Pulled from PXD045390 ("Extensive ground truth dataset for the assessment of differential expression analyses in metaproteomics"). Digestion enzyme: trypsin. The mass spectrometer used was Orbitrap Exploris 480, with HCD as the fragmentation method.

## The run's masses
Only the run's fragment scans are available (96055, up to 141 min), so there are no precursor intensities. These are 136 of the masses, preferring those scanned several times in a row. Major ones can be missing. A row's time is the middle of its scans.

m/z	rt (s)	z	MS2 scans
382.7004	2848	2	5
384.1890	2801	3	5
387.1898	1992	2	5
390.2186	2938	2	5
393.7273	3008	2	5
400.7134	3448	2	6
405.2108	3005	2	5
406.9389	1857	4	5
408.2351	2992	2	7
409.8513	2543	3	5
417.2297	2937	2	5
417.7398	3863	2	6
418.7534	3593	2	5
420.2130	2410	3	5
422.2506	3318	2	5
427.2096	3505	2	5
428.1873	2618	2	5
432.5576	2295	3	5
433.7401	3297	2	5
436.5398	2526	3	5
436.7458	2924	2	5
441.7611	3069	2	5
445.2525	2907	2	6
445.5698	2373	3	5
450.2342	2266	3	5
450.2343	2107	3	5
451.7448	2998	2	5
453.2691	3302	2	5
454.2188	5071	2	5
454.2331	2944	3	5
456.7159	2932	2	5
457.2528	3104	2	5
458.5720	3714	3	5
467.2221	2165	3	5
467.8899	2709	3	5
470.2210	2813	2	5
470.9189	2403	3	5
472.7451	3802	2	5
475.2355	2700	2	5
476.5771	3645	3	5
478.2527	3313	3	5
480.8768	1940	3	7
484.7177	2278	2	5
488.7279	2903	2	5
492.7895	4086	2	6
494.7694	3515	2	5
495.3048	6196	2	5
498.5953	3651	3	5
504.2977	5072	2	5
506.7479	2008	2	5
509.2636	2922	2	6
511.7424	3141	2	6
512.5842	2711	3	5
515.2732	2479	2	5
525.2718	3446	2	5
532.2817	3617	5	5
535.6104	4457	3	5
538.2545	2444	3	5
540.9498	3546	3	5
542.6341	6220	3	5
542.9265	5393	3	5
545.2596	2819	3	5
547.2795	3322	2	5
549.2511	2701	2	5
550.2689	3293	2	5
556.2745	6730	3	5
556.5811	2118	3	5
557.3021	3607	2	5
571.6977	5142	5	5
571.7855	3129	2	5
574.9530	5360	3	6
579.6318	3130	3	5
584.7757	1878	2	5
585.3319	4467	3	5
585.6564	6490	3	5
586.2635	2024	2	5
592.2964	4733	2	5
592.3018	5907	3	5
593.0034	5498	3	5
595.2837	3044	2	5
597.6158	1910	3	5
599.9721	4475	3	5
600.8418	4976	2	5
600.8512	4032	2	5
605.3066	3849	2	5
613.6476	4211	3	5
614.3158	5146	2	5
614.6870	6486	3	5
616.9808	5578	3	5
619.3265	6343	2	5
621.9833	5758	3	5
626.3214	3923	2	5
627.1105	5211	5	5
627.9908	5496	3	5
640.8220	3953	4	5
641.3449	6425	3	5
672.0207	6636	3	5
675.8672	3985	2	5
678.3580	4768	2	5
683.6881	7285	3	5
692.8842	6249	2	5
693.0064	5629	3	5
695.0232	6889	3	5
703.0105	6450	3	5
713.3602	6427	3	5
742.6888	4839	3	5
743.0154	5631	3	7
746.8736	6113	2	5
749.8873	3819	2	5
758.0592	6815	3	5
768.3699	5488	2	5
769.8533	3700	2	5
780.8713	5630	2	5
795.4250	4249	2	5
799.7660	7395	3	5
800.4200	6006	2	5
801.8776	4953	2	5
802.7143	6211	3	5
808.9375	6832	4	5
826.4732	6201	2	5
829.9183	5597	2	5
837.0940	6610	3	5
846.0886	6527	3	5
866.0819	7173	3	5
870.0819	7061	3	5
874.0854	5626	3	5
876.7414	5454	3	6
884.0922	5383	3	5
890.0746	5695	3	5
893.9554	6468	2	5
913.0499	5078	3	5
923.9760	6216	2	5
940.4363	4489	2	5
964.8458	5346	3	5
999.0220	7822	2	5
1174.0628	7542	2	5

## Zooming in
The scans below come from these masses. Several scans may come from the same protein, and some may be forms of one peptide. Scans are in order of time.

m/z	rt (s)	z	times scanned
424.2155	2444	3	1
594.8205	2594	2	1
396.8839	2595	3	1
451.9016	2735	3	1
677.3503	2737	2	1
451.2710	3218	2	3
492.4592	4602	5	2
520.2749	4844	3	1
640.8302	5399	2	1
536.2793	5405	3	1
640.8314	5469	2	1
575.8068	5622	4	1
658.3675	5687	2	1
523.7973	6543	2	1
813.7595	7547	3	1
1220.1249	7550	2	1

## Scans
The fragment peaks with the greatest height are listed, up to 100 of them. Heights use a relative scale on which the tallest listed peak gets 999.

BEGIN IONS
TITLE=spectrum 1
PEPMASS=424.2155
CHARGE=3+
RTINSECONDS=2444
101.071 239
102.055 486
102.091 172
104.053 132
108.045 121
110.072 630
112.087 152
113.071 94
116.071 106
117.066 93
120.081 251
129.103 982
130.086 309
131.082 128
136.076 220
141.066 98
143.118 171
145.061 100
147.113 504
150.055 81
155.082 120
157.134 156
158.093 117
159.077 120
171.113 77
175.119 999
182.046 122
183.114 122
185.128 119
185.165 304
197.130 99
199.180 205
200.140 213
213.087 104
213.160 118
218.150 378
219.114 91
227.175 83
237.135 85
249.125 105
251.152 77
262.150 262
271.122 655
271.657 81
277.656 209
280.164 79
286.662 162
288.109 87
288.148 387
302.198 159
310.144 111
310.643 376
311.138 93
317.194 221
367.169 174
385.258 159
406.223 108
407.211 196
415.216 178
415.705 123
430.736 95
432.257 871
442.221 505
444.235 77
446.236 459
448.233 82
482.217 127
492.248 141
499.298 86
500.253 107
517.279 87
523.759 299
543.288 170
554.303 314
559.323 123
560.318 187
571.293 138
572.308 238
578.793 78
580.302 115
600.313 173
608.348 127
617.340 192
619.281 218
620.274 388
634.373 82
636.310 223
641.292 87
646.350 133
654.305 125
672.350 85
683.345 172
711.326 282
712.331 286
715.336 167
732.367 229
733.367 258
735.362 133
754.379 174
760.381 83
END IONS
Peptide: MRPGPN[Deamidated]GQGLSR (prob. 99%)
Ion assignments:
m/z 175.12: y1
m/z 262.15: y2
m/z 432.26: y4
m/z 560.32: y5
m/z 617.34: y6
m/z 732.37: y7
m/z 415.22: y8^2+
m/z 492.25: y10^2+
m/z 288.15: b2
m/z 442.22: b4
m/z 654.31: b6
m/z 711.33: b7
m/z 158.09: y1-17
m/z 543.29: y5-17
m/z 271.66: y5-18^2+
m/z 600.31: y6-17
m/z 715.34: y7-17
m/z 271.12: b2-17
m/z 101.07: Imm-Q
m/z 104.05: Imm-M
m/z 112.09: Imm-R-17

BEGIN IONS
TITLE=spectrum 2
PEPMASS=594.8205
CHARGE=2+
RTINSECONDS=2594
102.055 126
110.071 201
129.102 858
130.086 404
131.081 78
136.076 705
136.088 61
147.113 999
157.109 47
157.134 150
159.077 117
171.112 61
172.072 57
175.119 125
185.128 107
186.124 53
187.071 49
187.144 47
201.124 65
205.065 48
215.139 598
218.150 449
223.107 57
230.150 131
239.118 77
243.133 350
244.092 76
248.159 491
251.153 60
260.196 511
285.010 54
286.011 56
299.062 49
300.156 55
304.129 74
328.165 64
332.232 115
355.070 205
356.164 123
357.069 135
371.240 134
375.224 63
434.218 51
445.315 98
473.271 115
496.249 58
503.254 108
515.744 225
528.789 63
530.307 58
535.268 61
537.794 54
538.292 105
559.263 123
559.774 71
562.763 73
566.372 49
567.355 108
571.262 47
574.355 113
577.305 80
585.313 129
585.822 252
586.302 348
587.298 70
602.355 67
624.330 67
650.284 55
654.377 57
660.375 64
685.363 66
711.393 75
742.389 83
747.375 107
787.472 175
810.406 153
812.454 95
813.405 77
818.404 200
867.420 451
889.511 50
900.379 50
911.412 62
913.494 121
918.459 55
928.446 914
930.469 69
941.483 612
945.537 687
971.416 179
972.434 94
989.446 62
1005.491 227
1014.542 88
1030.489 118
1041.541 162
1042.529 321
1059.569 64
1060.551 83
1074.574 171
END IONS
Peptide: LTRPWGTETK (prob. 99%)
Ion assignments:
m/z 147.11: y1
m/z 248.16: y2
m/z 535.27: y5
m/z 818.40: y7
m/z 215.14: b2
m/z 371.24: b3
m/z 654.38: b5
m/z 711.39: b6
m/z 941.48: b8
m/z 1042.53: b9
m/z 129.10: y1-18
m/z 130.09: y1-17
m/z 230.15: y2-18
m/z 187.14: a2
m/z 913.49: a8
m/z 1014.54: a9
m/z 585.82: p-18^2+
m/z 102.06: Imm-E
Probably mixed in: LEGTNVELGKK, 2+, precursor 594.34. Ions: b2 243.13, b3 300.16, y3 332.23, y4 445.32, y5 574.36, y7 787.47, y9 945.54, y10 1074.57

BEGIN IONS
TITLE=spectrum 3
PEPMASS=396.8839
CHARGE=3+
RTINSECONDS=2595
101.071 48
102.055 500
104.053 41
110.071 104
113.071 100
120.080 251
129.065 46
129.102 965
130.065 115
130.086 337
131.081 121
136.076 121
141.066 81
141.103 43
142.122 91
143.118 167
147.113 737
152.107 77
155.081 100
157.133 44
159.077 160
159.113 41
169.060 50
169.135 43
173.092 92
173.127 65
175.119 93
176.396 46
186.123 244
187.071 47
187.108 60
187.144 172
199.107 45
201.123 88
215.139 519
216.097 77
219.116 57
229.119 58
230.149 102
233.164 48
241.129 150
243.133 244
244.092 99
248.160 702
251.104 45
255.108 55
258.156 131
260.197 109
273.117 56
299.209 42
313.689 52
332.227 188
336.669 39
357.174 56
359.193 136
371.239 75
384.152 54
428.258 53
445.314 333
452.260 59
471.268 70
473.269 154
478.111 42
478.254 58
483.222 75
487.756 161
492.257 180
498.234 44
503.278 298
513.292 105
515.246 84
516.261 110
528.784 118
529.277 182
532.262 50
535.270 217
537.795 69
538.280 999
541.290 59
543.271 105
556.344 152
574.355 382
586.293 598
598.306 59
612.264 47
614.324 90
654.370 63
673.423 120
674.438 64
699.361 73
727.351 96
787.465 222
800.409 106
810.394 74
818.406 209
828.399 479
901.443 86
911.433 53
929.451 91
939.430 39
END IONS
The same neutral mass as scan 2, in a different charge state and at about the same time. Shared peaks include that scan's b2, b3, b5, y1, y2, y5 and y7.
Peptide: LTRPWGTETK (prob. 99%)
Ion assignments:
m/z 147.11: y1
m/z 248.16: y2
m/z 478.25: y4
m/z 535.27: y5
m/z 818.41: y7
m/z 487.76: y8^2+
m/z 538.28: y9^2+
m/z 215.14: b2
m/z 371.24: b3
m/z 186.12: b3^2+
m/z 654.37: b5
m/z 129.10: y1-18
m/z 130.09: y1-17
m/z 230.15: y2-18
m/z 359.19: y3-18
m/z 529.28: y9-18^2+
m/z 187.14: a2
m/z 541.29: int. TRPW
m/z 102.06: Imm-E
Probably mixed in: LEGTNVELGKK, 3+, precursor 396.56. Ions: b2 243.13, y3 332.23, y4 445.31, b5 515.25, y5 574.36, y6 673.42, y7 787.47

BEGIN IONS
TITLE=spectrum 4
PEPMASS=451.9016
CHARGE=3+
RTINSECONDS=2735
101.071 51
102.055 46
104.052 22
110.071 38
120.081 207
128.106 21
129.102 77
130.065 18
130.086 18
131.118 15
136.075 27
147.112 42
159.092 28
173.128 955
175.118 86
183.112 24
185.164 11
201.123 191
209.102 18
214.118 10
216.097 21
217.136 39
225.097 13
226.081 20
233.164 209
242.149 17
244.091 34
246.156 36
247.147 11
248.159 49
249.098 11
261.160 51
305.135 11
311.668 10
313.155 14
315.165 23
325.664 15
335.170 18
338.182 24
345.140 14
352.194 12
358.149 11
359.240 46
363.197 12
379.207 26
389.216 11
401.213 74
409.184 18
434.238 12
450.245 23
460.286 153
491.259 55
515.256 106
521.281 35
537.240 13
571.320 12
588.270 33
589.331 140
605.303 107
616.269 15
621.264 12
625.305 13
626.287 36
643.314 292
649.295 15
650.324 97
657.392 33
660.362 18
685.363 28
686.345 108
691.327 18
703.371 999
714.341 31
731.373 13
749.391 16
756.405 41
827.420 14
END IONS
Peptide: LQHAAEVNGWTK (prob. 90%)
Ion assignments:
m/z 147.11: y1
m/z 248.16: y2
m/z 434.24: y3
m/z 491.26: y4
m/z 605.30: y5
m/z 242.15: b2
m/z 379.21: b3
m/z 450.25: b4
m/z 521.28: b5
m/z 650.32: b6
m/z 325.66: b6^2+
m/z 749.39: b7
m/z 129.10: y1-18
m/z 130.09: y1-17
m/z 588.27: y5-17
m/z 101.07: Imm-Q
m/z 102.06: Imm-E
m/z 110.07: Imm-H
m/z 159.09: Imm-W
Probably mixed in: SINETLAR, 2+, precursor 452.25. Ions: y1 175.12, b2 201.12, y2 246.16, b3 315.17, y3 359.24, y4 460.29, y5 589.33, y6 703.37

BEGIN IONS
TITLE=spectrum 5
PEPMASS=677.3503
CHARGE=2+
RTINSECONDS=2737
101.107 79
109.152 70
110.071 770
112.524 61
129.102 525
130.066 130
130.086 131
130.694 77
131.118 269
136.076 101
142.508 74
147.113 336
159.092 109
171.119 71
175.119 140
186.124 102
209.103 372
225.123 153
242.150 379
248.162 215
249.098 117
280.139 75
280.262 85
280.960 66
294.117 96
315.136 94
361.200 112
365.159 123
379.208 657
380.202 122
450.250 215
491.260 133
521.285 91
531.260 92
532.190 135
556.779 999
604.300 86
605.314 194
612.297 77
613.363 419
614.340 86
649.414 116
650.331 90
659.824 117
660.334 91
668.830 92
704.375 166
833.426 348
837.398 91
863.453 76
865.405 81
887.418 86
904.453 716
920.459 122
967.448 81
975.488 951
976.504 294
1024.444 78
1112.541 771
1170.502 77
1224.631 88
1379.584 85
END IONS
Same neutral mass as scan 4, at another charge and at about the same time. Shared peaks include scan 4's b3, b4, b5, b6, y1, y2, y4 and y5.
Peptide: LQHAAEVNGWTK (prob. 99%)
Ion assignments:
m/z 147.11: y1
m/z 248.16: y2
m/z 491.26: y4
m/z 605.31: y5
m/z 704.38: y6
m/z 833.43: y7
m/z 904.45: y8
m/z 975.49: y9
m/z 1112.54: y10
m/z 556.78: y10^2+
m/z 242.15: b2
m/z 379.21: b3
m/z 450.25: b4
m/z 521.29: b5
m/z 650.33: b6
m/z 863.45: b8
m/z 920.46: b9
m/z 604.30: b11^2+
m/z 129.10: y1-18
m/z 130.09: y1-17
m/z 887.42: y8-17
m/z 612.30: y11-17^2+
m/z 225.12: b2-17
m/z 361.20: b3-18
m/z 668.83: p-17^2+
m/z 209.10: int. HA
m/z 280.14: int. HAA
m/z 101.11: Imm-K
m/z 110.07: Imm-H
m/z 159.09: Imm-W

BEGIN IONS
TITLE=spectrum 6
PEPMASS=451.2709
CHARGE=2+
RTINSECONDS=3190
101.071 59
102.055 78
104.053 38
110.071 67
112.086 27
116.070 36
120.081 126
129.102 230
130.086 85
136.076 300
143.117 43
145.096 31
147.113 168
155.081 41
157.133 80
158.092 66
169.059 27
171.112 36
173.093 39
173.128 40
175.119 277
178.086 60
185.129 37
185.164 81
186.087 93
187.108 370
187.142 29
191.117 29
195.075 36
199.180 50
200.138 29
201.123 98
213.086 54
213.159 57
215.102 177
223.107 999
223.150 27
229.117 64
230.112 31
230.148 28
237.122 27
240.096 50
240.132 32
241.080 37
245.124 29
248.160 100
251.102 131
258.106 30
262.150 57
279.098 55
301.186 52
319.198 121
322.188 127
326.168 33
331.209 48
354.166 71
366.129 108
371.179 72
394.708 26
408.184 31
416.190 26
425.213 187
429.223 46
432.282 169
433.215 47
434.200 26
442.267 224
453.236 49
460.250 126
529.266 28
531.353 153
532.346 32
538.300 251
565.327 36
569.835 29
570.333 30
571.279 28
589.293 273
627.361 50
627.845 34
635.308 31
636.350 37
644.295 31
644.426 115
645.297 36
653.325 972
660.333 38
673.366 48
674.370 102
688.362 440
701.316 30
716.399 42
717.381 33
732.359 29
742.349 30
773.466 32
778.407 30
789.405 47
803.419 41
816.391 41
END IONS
Peptide: QEIVLATK (prob. 99%)
Ion assignments:
m/z 147.11: y1
m/z 248.16: y2
m/z 319.20: y3
m/z 432.28: y4
m/z 531.35: y5
m/z 644.43: y6
m/z 773.47: y7
m/z 258.11: b2
m/z 129.10: y1-18
m/z 130.09: y1-17
m/z 230.15: y2-18
m/z 301.19: y3-18
m/z 240.10: b2-18
m/z 241.08: b2-17
m/z 354.17: b3-17
m/z 453.24: b4-17
m/z 565.33: b5-18
m/z 101.07: a1
m/z 230.11: a2
m/z 442.27: p-18^2+
m/z 102.06: Imm-E

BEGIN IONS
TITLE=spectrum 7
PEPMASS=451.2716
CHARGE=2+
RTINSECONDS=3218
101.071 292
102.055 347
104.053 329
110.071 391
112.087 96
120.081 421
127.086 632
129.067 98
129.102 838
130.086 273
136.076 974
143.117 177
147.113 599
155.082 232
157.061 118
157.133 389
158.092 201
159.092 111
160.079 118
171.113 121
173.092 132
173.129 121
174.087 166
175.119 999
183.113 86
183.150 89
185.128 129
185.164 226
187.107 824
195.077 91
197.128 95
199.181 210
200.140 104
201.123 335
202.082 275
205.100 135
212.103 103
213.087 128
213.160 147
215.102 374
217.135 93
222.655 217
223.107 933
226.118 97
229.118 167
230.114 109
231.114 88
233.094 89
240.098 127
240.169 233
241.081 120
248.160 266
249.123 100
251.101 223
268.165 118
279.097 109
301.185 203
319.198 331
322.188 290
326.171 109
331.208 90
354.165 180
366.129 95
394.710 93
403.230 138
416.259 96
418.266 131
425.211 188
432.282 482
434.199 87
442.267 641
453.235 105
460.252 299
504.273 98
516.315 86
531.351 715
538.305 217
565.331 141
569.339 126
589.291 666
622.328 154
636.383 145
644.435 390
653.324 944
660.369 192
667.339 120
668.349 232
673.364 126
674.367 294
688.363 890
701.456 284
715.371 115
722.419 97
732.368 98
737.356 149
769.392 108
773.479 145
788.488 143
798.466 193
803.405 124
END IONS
Same precursor as scan 6 and at about the same time. Shared peaks include that scan's y1, y2, y3, y4, y5, y6 and y7.
Peptide: QEIVLATK (prob. 99%)
Ion assignments:
m/z 147.11: y1
m/z 248.16: y2
m/z 319.20: y3
m/z 432.28: y4
m/z 531.35: y5
m/z 644.44: y6
m/z 773.48: y7
m/z 129.10: y1-18
m/z 130.09: y1-17
m/z 301.19: y3-18
m/z 240.10: b2-18
m/z 241.08: b2-17
m/z 354.17: b3-17
m/z 453.24: b4-17
m/z 565.33: b5-18
m/z 101.07: a1
m/z 230.11: a2
m/z 442.27: p-18^2+
m/z 102.06: Imm-E

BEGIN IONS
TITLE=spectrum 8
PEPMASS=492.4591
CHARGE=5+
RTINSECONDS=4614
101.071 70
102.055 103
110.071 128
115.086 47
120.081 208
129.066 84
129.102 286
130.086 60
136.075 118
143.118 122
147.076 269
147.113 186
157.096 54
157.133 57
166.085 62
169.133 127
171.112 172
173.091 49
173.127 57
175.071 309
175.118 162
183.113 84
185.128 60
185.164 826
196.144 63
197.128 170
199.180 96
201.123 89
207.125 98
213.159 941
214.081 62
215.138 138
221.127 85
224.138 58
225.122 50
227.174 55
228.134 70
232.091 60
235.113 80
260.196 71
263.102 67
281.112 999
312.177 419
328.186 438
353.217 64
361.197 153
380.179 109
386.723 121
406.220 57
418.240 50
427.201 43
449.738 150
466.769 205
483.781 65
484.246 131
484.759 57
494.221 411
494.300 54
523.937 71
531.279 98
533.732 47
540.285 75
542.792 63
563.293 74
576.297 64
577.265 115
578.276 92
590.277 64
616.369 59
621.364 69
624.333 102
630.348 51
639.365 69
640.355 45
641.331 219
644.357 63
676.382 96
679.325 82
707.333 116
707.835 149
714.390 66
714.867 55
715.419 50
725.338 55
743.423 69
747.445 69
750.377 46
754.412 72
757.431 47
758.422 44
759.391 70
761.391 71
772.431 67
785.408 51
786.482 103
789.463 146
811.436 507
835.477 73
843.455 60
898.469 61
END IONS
Peptide: IGPDRENYPHLPHPPVVLDHR (prob. 90%)
Ion assignments:
m/z 175.12: y1
m/z 312.18: y2
m/z 427.20: y3
m/z 540.29: y4
m/z 639.37: y5
m/z 835.48: y7
m/z 418.24: y7^2+
m/z 466.77: y8^2+
m/z 640.36: y11^2+
m/z 757.43: y13^2+
m/z 171.11: b2
m/z 590.28: b10^2+
m/z 361.20: y6-17^2+
m/z 143.12: a2
m/z 102.06: Imm-E
m/z 110.07: Imm-H
m/z 136.08: Imm-Y

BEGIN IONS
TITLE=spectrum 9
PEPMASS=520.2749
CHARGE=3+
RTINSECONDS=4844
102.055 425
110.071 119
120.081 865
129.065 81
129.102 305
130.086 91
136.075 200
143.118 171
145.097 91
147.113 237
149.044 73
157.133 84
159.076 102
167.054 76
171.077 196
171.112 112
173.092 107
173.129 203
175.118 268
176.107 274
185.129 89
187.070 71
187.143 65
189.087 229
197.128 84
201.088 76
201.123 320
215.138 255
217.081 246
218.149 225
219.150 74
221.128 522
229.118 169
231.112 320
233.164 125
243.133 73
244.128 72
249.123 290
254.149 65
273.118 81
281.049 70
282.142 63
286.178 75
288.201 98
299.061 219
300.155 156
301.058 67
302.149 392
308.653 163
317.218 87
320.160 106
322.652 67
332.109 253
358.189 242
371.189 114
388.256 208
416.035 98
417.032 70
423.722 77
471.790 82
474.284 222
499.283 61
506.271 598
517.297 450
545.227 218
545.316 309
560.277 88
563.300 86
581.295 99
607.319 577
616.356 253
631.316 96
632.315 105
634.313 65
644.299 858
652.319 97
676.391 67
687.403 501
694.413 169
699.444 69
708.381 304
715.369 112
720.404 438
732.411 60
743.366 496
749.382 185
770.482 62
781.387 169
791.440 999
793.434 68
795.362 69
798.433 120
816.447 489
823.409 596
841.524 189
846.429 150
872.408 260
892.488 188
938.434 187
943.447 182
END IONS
Peptide: TGDRDVVEAVEAVAK (prob. 99%)
Ion assignments:
m/z 147.11: y1
m/z 218.15: y2
m/z 317.22: y3
m/z 388.26: y4
m/z 517.30: y5
m/z 687.40: y7
m/z 816.45: y8
m/z 159.08: b2
m/z 545.23: b5
m/z 273.12: b5^2+
m/z 644.30: b6
m/z 322.65: b6^2+
m/z 743.37: b7
m/z 872.41: b8
m/z 943.45: b9
m/z 129.10: y1-18
m/z 130.09: y1-17
m/z 201.12: y2-17
m/z 499.28: y5-18
m/z 798.43: y8-18
m/z 715.37: a7
m/z 282.14: int. VEA-18
m/z 300.16: int. VEA
m/z 371.19: int. AVEA
m/z 102.06: Imm-E
Probably mixed in: TDDYAWLR, 2+, precursor 520.24. Ions: y1 175.12, b2 217.08, y2 288.20, b3 332.11, y3 474.28, y4 545.32, y5 708.38, y6 823.41, y7 938.43

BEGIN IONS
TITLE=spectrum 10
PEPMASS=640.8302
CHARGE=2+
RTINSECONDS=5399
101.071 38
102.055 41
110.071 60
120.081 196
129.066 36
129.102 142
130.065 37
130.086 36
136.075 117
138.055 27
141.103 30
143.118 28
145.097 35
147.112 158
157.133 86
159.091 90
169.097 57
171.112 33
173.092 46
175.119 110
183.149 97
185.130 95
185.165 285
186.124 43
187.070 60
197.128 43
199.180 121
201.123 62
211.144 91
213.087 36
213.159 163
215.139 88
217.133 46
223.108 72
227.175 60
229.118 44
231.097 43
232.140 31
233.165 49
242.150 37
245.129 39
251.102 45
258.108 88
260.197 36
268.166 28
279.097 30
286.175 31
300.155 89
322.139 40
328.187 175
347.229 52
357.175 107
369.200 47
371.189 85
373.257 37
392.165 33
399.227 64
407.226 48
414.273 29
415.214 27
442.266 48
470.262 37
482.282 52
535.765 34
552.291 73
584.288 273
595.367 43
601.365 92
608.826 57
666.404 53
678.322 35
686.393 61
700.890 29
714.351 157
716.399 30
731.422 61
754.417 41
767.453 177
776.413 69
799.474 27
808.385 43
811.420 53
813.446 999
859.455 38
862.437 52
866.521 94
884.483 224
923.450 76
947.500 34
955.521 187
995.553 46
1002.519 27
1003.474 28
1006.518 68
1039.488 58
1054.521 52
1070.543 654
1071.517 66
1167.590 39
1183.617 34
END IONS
Peptide: LPFM[Oxidation]NDSISLK (prob. 90%)
Ion assignments:
m/z 147.11: y1
m/z 260.20: y2
m/z 347.23: y3
m/z 776.41: y7
m/z 923.45: y8
m/z 535.77: y9^2+
m/z 584.29: y10^2+
m/z 211.14: b2
m/z 129.10: y1-18
m/z 130.09: y1-17
m/z 859.46: y8-64
m/z 1006.52: y9-64
m/z 552.29: y10-64^2+
m/z 183.15: a2
m/z 120.08: Imm-F

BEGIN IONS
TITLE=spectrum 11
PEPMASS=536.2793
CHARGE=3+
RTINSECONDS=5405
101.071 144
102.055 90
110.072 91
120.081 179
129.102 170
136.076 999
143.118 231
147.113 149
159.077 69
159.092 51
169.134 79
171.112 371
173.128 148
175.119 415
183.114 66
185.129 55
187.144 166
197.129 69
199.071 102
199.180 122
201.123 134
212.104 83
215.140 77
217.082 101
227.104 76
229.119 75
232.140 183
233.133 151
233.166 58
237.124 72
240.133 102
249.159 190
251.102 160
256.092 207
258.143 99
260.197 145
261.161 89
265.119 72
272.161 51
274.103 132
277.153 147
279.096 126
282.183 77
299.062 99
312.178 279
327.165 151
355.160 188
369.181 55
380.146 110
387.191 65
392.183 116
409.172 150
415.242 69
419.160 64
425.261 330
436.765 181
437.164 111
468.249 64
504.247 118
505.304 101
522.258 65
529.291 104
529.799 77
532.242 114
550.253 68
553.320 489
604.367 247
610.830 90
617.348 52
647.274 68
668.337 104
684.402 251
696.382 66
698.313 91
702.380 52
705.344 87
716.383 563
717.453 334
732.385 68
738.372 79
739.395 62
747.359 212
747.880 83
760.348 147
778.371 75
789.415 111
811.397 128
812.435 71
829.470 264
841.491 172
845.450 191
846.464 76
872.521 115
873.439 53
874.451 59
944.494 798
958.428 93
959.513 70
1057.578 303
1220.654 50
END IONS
Peptide: LGTDYIDLYQIHR (prob. 99%)
Ion assignments:
m/z 175.12: y1
m/z 312.18: y2
m/z 425.26: y3
m/z 553.32: y4
m/z 716.38: y5
m/z 829.47: y6
m/z 415.24: y6^2+
m/z 944.49: y7
m/z 1057.58: y8
m/z 529.29: y8^2+
m/z 610.83: y9^2+
m/z 668.34: y10^2+
m/z 171.11: b2
m/z 272.16: b3
m/z 387.19: b4
m/z 550.25: b5
m/z 812.44: y6-17
m/z 738.37: y12-18^2+
m/z 369.18: b4-18
m/z 532.24: b5-18
m/z 760.35: b7-18
m/z 873.44: b8-18
m/z 143.12: a2
m/z 522.26: a5
m/z 159.08: int. GT
m/z 199.07: int. TD-18
m/z 201.12: int. ID-28
m/z 217.08: int. TD
m/z 229.12: int. ID
m/z 249.16: int. YI-28
m/z 251.10: int. DY-28
m/z 256.09: int. GTD-18
m/z 274.10: int. GTD
m/z 277.15: int. YI
m/z 279.10: int. DY
m/z 380.15: int. TDY
m/z 392.18: int. DYI
m/z 437.16: int. GTDY
m/z 101.07: Imm-Q
m/z 110.07: Imm-H
m/z 136.08: Imm-Y

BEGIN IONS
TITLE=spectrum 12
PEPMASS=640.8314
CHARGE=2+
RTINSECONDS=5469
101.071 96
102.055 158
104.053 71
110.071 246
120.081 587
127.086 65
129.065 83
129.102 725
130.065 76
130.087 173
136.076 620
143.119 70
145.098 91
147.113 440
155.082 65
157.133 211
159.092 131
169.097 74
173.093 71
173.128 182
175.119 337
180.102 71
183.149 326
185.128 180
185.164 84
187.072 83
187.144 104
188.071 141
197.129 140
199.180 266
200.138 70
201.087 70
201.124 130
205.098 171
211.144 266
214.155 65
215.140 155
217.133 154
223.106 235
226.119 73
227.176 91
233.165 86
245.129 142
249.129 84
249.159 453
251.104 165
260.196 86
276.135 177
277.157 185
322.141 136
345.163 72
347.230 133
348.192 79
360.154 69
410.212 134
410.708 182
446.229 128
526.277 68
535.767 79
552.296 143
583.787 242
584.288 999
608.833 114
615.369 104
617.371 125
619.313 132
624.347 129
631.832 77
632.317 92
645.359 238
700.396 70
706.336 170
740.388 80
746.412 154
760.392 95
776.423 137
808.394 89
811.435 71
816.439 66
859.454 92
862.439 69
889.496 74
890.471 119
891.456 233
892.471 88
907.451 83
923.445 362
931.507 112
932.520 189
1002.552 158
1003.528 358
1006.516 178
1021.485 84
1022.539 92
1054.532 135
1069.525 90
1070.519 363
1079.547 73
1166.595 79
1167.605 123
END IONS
Same precursor as scan 10. The peaks in common include that scan's b2, y1, y2, y3, y7, y8, y9^2+ and y10^2+.
Peptide: LPFM[Oxidation]NDSISLK (prob. 99%)
Ion assignments:
m/z 147.11: y1
m/z 260.20: y2
m/z 347.23: y3
m/z 776.42: y7
m/z 923.45: y8
m/z 1070.52: y9
m/z 535.77: y9^2+
m/z 584.29: y10^2+
m/z 211.14: b2
m/z 129.10: y1-18
m/z 130.09: y1-17
m/z 859.45: y8-64
m/z 1006.52: y9-64
m/z 183.15: a2
m/z 608.83: p-64^2+
m/z 631.83: p-18^2+
m/z 632.32: p-17^2+
m/z 104.05: Imm-M
m/z 120.08: Imm-F

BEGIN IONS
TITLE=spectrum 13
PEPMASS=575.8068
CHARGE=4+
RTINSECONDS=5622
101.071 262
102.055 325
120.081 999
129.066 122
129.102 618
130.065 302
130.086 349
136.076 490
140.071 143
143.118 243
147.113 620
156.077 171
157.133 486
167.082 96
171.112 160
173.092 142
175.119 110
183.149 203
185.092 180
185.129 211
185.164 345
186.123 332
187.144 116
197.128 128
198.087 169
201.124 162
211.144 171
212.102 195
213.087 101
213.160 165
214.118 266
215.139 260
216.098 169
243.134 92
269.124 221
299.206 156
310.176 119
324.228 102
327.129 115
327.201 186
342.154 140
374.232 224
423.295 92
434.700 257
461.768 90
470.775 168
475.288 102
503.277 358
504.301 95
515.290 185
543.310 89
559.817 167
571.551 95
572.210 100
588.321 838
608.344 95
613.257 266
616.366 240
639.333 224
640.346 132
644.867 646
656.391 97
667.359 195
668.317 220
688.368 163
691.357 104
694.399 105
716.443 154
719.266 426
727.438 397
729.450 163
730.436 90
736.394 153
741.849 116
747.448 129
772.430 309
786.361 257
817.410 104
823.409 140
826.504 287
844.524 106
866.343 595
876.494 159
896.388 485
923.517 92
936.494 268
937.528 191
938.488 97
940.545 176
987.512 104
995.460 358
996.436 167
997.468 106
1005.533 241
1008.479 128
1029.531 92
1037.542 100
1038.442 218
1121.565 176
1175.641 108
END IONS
Peptide: QTDERPWVLGLEEARPLYK (prob. 99%)
Ion assignments:
m/z 147.11: y1
m/z 310.18: y2
m/z 747.45: y6
m/z 374.23: y6^2+
m/z 876.49: y7
m/z 1005.53: y8
m/z 503.28: y8^2+
m/z 559.82: y9^2+
m/z 1175.64: y10
m/z 588.32: y10^2+
m/z 644.87: y11^2+
m/z 694.40: y12^2+
m/z 129.10: y1-18
m/z 130.09: y1-17
m/z 730.44: y6-17
m/z 987.51: y8-18
m/z 212.10: b2-18
m/z 213.09: b2-17
m/z 327.13: b3-18
m/z 613.26: b5-17
m/z 896.39: b7-17
m/z 995.46: b8-17
m/z 639.33: b11-18^2+
m/z 101.07: a1
m/z 571.55: p-17^4+
m/z 102.06: Imm-E
m/z 136.08: Imm-Y
Probably mixed in: IPEVAEM[Oxidation]PNLIEVQK, 3+, precursor 575.97. Ions: b2 211.14, y5 616.37, y6 729.45, y8 940.55, b9 997.47

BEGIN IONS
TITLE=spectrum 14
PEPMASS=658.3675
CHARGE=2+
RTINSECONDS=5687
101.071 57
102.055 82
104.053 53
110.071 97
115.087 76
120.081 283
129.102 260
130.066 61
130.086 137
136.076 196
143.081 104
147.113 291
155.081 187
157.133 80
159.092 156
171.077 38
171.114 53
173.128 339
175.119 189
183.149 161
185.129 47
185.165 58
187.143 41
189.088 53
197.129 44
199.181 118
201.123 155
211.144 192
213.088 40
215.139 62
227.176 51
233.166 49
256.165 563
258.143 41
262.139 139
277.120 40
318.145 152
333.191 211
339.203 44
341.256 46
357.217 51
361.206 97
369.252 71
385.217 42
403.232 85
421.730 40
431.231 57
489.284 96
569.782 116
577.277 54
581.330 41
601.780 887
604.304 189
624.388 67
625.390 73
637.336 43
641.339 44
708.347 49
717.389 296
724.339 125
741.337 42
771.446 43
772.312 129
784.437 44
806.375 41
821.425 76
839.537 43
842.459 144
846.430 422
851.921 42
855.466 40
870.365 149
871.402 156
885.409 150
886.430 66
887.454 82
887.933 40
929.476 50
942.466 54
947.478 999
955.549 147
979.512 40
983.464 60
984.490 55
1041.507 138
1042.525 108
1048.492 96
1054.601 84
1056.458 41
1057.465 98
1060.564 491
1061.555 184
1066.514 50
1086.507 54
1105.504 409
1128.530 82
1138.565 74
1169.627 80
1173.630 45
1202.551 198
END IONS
Peptide: AAILTEIDNSLR (prob. 99%)
Ion assignments:
m/z 175.12: y1
m/z 604.30: y5
m/z 717.39: y6
m/z 846.43: y7
m/z 947.48: y8
m/z 1060.56: y9
m/z 143.08: b2
m/z 256.17: b3
m/z 369.25: b4
m/z 929.48: y8-18
m/z 581.33: b6-18
m/z 115.09: a2
m/z 341.26: a4
m/z 102.06: Imm-E

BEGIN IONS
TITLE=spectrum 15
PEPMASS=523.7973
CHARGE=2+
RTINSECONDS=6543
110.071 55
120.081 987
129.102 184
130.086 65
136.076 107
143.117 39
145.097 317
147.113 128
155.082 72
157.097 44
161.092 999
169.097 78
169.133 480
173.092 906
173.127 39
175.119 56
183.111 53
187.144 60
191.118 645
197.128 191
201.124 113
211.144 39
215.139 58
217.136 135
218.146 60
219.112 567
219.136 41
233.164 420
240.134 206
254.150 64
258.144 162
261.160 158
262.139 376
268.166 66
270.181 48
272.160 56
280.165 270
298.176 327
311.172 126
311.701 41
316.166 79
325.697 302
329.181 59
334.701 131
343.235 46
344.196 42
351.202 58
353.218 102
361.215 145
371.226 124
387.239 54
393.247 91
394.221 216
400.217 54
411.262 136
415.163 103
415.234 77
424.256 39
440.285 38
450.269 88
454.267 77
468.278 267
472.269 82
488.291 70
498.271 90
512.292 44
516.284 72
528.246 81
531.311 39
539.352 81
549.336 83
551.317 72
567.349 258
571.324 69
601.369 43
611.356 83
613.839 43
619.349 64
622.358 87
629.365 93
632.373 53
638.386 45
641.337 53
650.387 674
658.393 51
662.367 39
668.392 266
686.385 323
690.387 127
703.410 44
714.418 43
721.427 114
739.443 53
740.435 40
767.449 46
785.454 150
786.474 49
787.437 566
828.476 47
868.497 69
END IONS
Peptide: FAPVTLGVTAA (prob. 99%)
Ion assignments:
m/z 161.09: y2
m/z 262.14: y3
m/z 531.31: y6
m/z 828.48: y9
m/z 219.11: b2
m/z 316.17: b3
m/z 415.23: b4
m/z 516.28: b5
m/z 629.37: b6
m/z 686.39: b7
m/z 785.45: b8
m/z 400.22: y5-18
m/z 498.27: b5-18
m/z 611.36: b6-18
m/z 767.45: b8-18
m/z 868.50: b9-18
m/z 191.12: a2
m/z 387.24: a4
m/z 601.37: a6
m/z 658.39: a7
m/z 240.13: int. GVT-18
m/z 254.15: int. TLG-18
m/z 258.14: int. GVT
m/z 268.17: int. APV
m/z 270.18: int. LGV
m/z 272.16: int. TLG
m/z 280.17: int. PVT-18
m/z 298.18: int. PVT
m/z 329.18: int. GVTA
m/z 371.23: int. VTLG
m/z 411.26: int. PVTL
m/z 468.28: int. PVTLG
m/z 567.35: int. PVTLGV
m/z 120.08: Imm-F

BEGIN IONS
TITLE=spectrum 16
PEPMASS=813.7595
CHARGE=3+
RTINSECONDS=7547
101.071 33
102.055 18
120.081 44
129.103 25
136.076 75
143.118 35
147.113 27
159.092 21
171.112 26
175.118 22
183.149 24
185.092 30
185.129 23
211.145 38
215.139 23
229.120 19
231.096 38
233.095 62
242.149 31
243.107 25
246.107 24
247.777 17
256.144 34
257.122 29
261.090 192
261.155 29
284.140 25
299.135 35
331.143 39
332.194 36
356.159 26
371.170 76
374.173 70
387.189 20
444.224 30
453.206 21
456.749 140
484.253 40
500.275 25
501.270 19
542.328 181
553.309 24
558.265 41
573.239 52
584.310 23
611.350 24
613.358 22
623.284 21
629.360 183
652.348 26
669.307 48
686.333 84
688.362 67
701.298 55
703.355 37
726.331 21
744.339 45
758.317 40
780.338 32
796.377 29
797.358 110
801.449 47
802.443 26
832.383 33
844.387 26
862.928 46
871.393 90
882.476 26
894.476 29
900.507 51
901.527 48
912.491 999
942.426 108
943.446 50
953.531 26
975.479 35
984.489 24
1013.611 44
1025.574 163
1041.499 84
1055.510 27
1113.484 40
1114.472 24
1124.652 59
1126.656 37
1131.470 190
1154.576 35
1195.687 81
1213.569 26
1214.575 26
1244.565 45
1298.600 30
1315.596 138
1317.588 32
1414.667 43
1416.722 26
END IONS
Peptide: EMLPLC[Carbamidomethyl]SDQGIAVLPWSPLAGGK (prob. 90%)
Ion assignments:
m/z 147.11: y1
m/z 261.16: y3
m/z 332.19: y4
m/z 542.33: y6
m/z 629.36: y7
m/z 912.49: y9
m/z 456.75: y9^2+
m/z 1025.57: y10
m/z 1124.65: y11
m/z 1195.69: y12
m/z 261.09: b2
m/z 374.17: b3
m/z 584.31: b5
m/z 744.34: b6
m/z 1131.47: b10
m/z 1244.57: b11
m/z 1315.60: b12
m/z 1414.67: b13
m/z 129.10: y1-18
m/z 611.35: y7-18
m/z 894.48: y9-18
m/z 356.16: b3-18
m/z 726.33: b6-18
m/z 102.06: a1
m/z 233.10: a2
m/z 143.12: int. GI-28
m/z 171.11: int. GI
m/z 183.15: int. LP-28
m/z 185.09: int. SP
m/z 185.13: int. IA
m/z 211.15: int. LP
m/z 242.15: int. GIA
m/z 256.14: int. PW-28
m/z 284.14: int. PW
m/z 371.17: int. PWS
m/z 484.25: int. LPWS
m/z 652.35: int. PWSPLA
m/z 101.07: Imm-Q
m/z 159.09: Imm-W

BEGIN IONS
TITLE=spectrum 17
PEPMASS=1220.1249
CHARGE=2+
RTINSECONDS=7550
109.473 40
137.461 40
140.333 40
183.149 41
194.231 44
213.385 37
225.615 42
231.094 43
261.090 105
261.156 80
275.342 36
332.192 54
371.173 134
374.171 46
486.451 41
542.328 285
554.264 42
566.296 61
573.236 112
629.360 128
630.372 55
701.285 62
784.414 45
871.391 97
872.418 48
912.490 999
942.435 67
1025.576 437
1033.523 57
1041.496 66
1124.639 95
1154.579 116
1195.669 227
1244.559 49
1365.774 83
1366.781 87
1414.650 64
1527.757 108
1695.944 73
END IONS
Same neutral mass as scan 16, at another charge and at about the same time. Shared peaks include scan 16's y3, y4, y6, y7, y9, y10, y11 and y12.
Peptide: EMLPLC[Carbamidomethyl]SDQGIAVLPWSPLAGGK (prob. 99%)
Ion assignments:
m/z 261.16: y3
m/z 332.19: y4
m/z 542.33: y6
m/z 629.36: y7
m/z 912.49: y9
m/z 1025.58: y10
m/z 1124.64: y11
m/z 1195.67: y12
m/z 1365.77: y14
m/z 1033.52: y20^2+
m/z 261.09: b2
m/z 374.17: b3
m/z 1244.56: b11
m/z 1414.65: b13
m/z 1527.76: b14
m/z 566.30: b5-18
m/z 371.17: int. PLC[Carbamidomethyl]
m/z 701.29: int. PLC[Carbamidomethyl]SDQ
m/z 1366.78: y14 isotope

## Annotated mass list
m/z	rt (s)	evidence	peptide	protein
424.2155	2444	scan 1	MRPGPN[Deamidated]GQGLSR	Aldo/keto reductase (A0A8G2J5F6)
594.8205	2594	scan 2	LTRPWGTETK	Aldo/keto reductase (A0A8G2J5F6)
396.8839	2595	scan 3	LTRPWGTETK	Aldo/keto reductase (A0A8G2J5F6)
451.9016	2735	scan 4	LQHAAEVNGWTK	Aldo/keto reductase (A0A8G2J5F6)
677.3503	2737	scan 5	LQHAAEVNGWTK	Aldo/keto reductase (A0A8G2J5F6)
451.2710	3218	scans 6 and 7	QEIVLATK	Aldo/keto reductase (A0A8G2J5F6)
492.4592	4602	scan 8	IGPDRENYPHLPHPPVVLDHR	lacZ
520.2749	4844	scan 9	TGDRDVVEAVEAVAK	Aldo/keto reductase (A0A8G2J5F6)
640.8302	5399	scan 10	LPFM[Oxidation]NDSISLK	lacZ
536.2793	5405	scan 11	LGTDYIDLYQIHR	a variant or close relative of Aldo/keto reductase (A0A8G2J5F6)
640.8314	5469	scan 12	LPFM[Oxidation]NDSISLK	lacZ
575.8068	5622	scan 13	QTDERPWVLGLEEARPLYK	Aldo/keto reductase (A0A8G2J5F6)
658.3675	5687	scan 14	AAILTEIDNSLR	Aldo/keto reductase (A0A8G2J5F6)
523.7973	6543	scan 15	FAPVTLGVTAA	lacZ
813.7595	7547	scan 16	EMLPLC[Carbamidomethyl]SDQGIAVLPWSPLAGGK	Aldo/keto reductase (A0A8G2J5F6)
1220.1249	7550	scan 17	EMLPLC[Carbamidomethyl]SDQGIAVLPWSPLAGGK	Aldo/keto reductase (A0A8G2J5F6)

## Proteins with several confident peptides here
- Scans 1, 2, 3, 4, 5, 6, 7, 9, 11, 13, 14, 16 and 17: 9 peptides of Aldo/keto reductase (E0H31_05635, A0A8G2J5F6, Rhizobium leguminosarum) or of its close relatives.
- Scans 8, 10, 12 and 15: 3 peptides of Beta-galactosidase (lacZ, Q1MBE6, Rhizobium johnstonii). These scans cover residues 592-612, 685-695 and 737-747 of its 747 residues.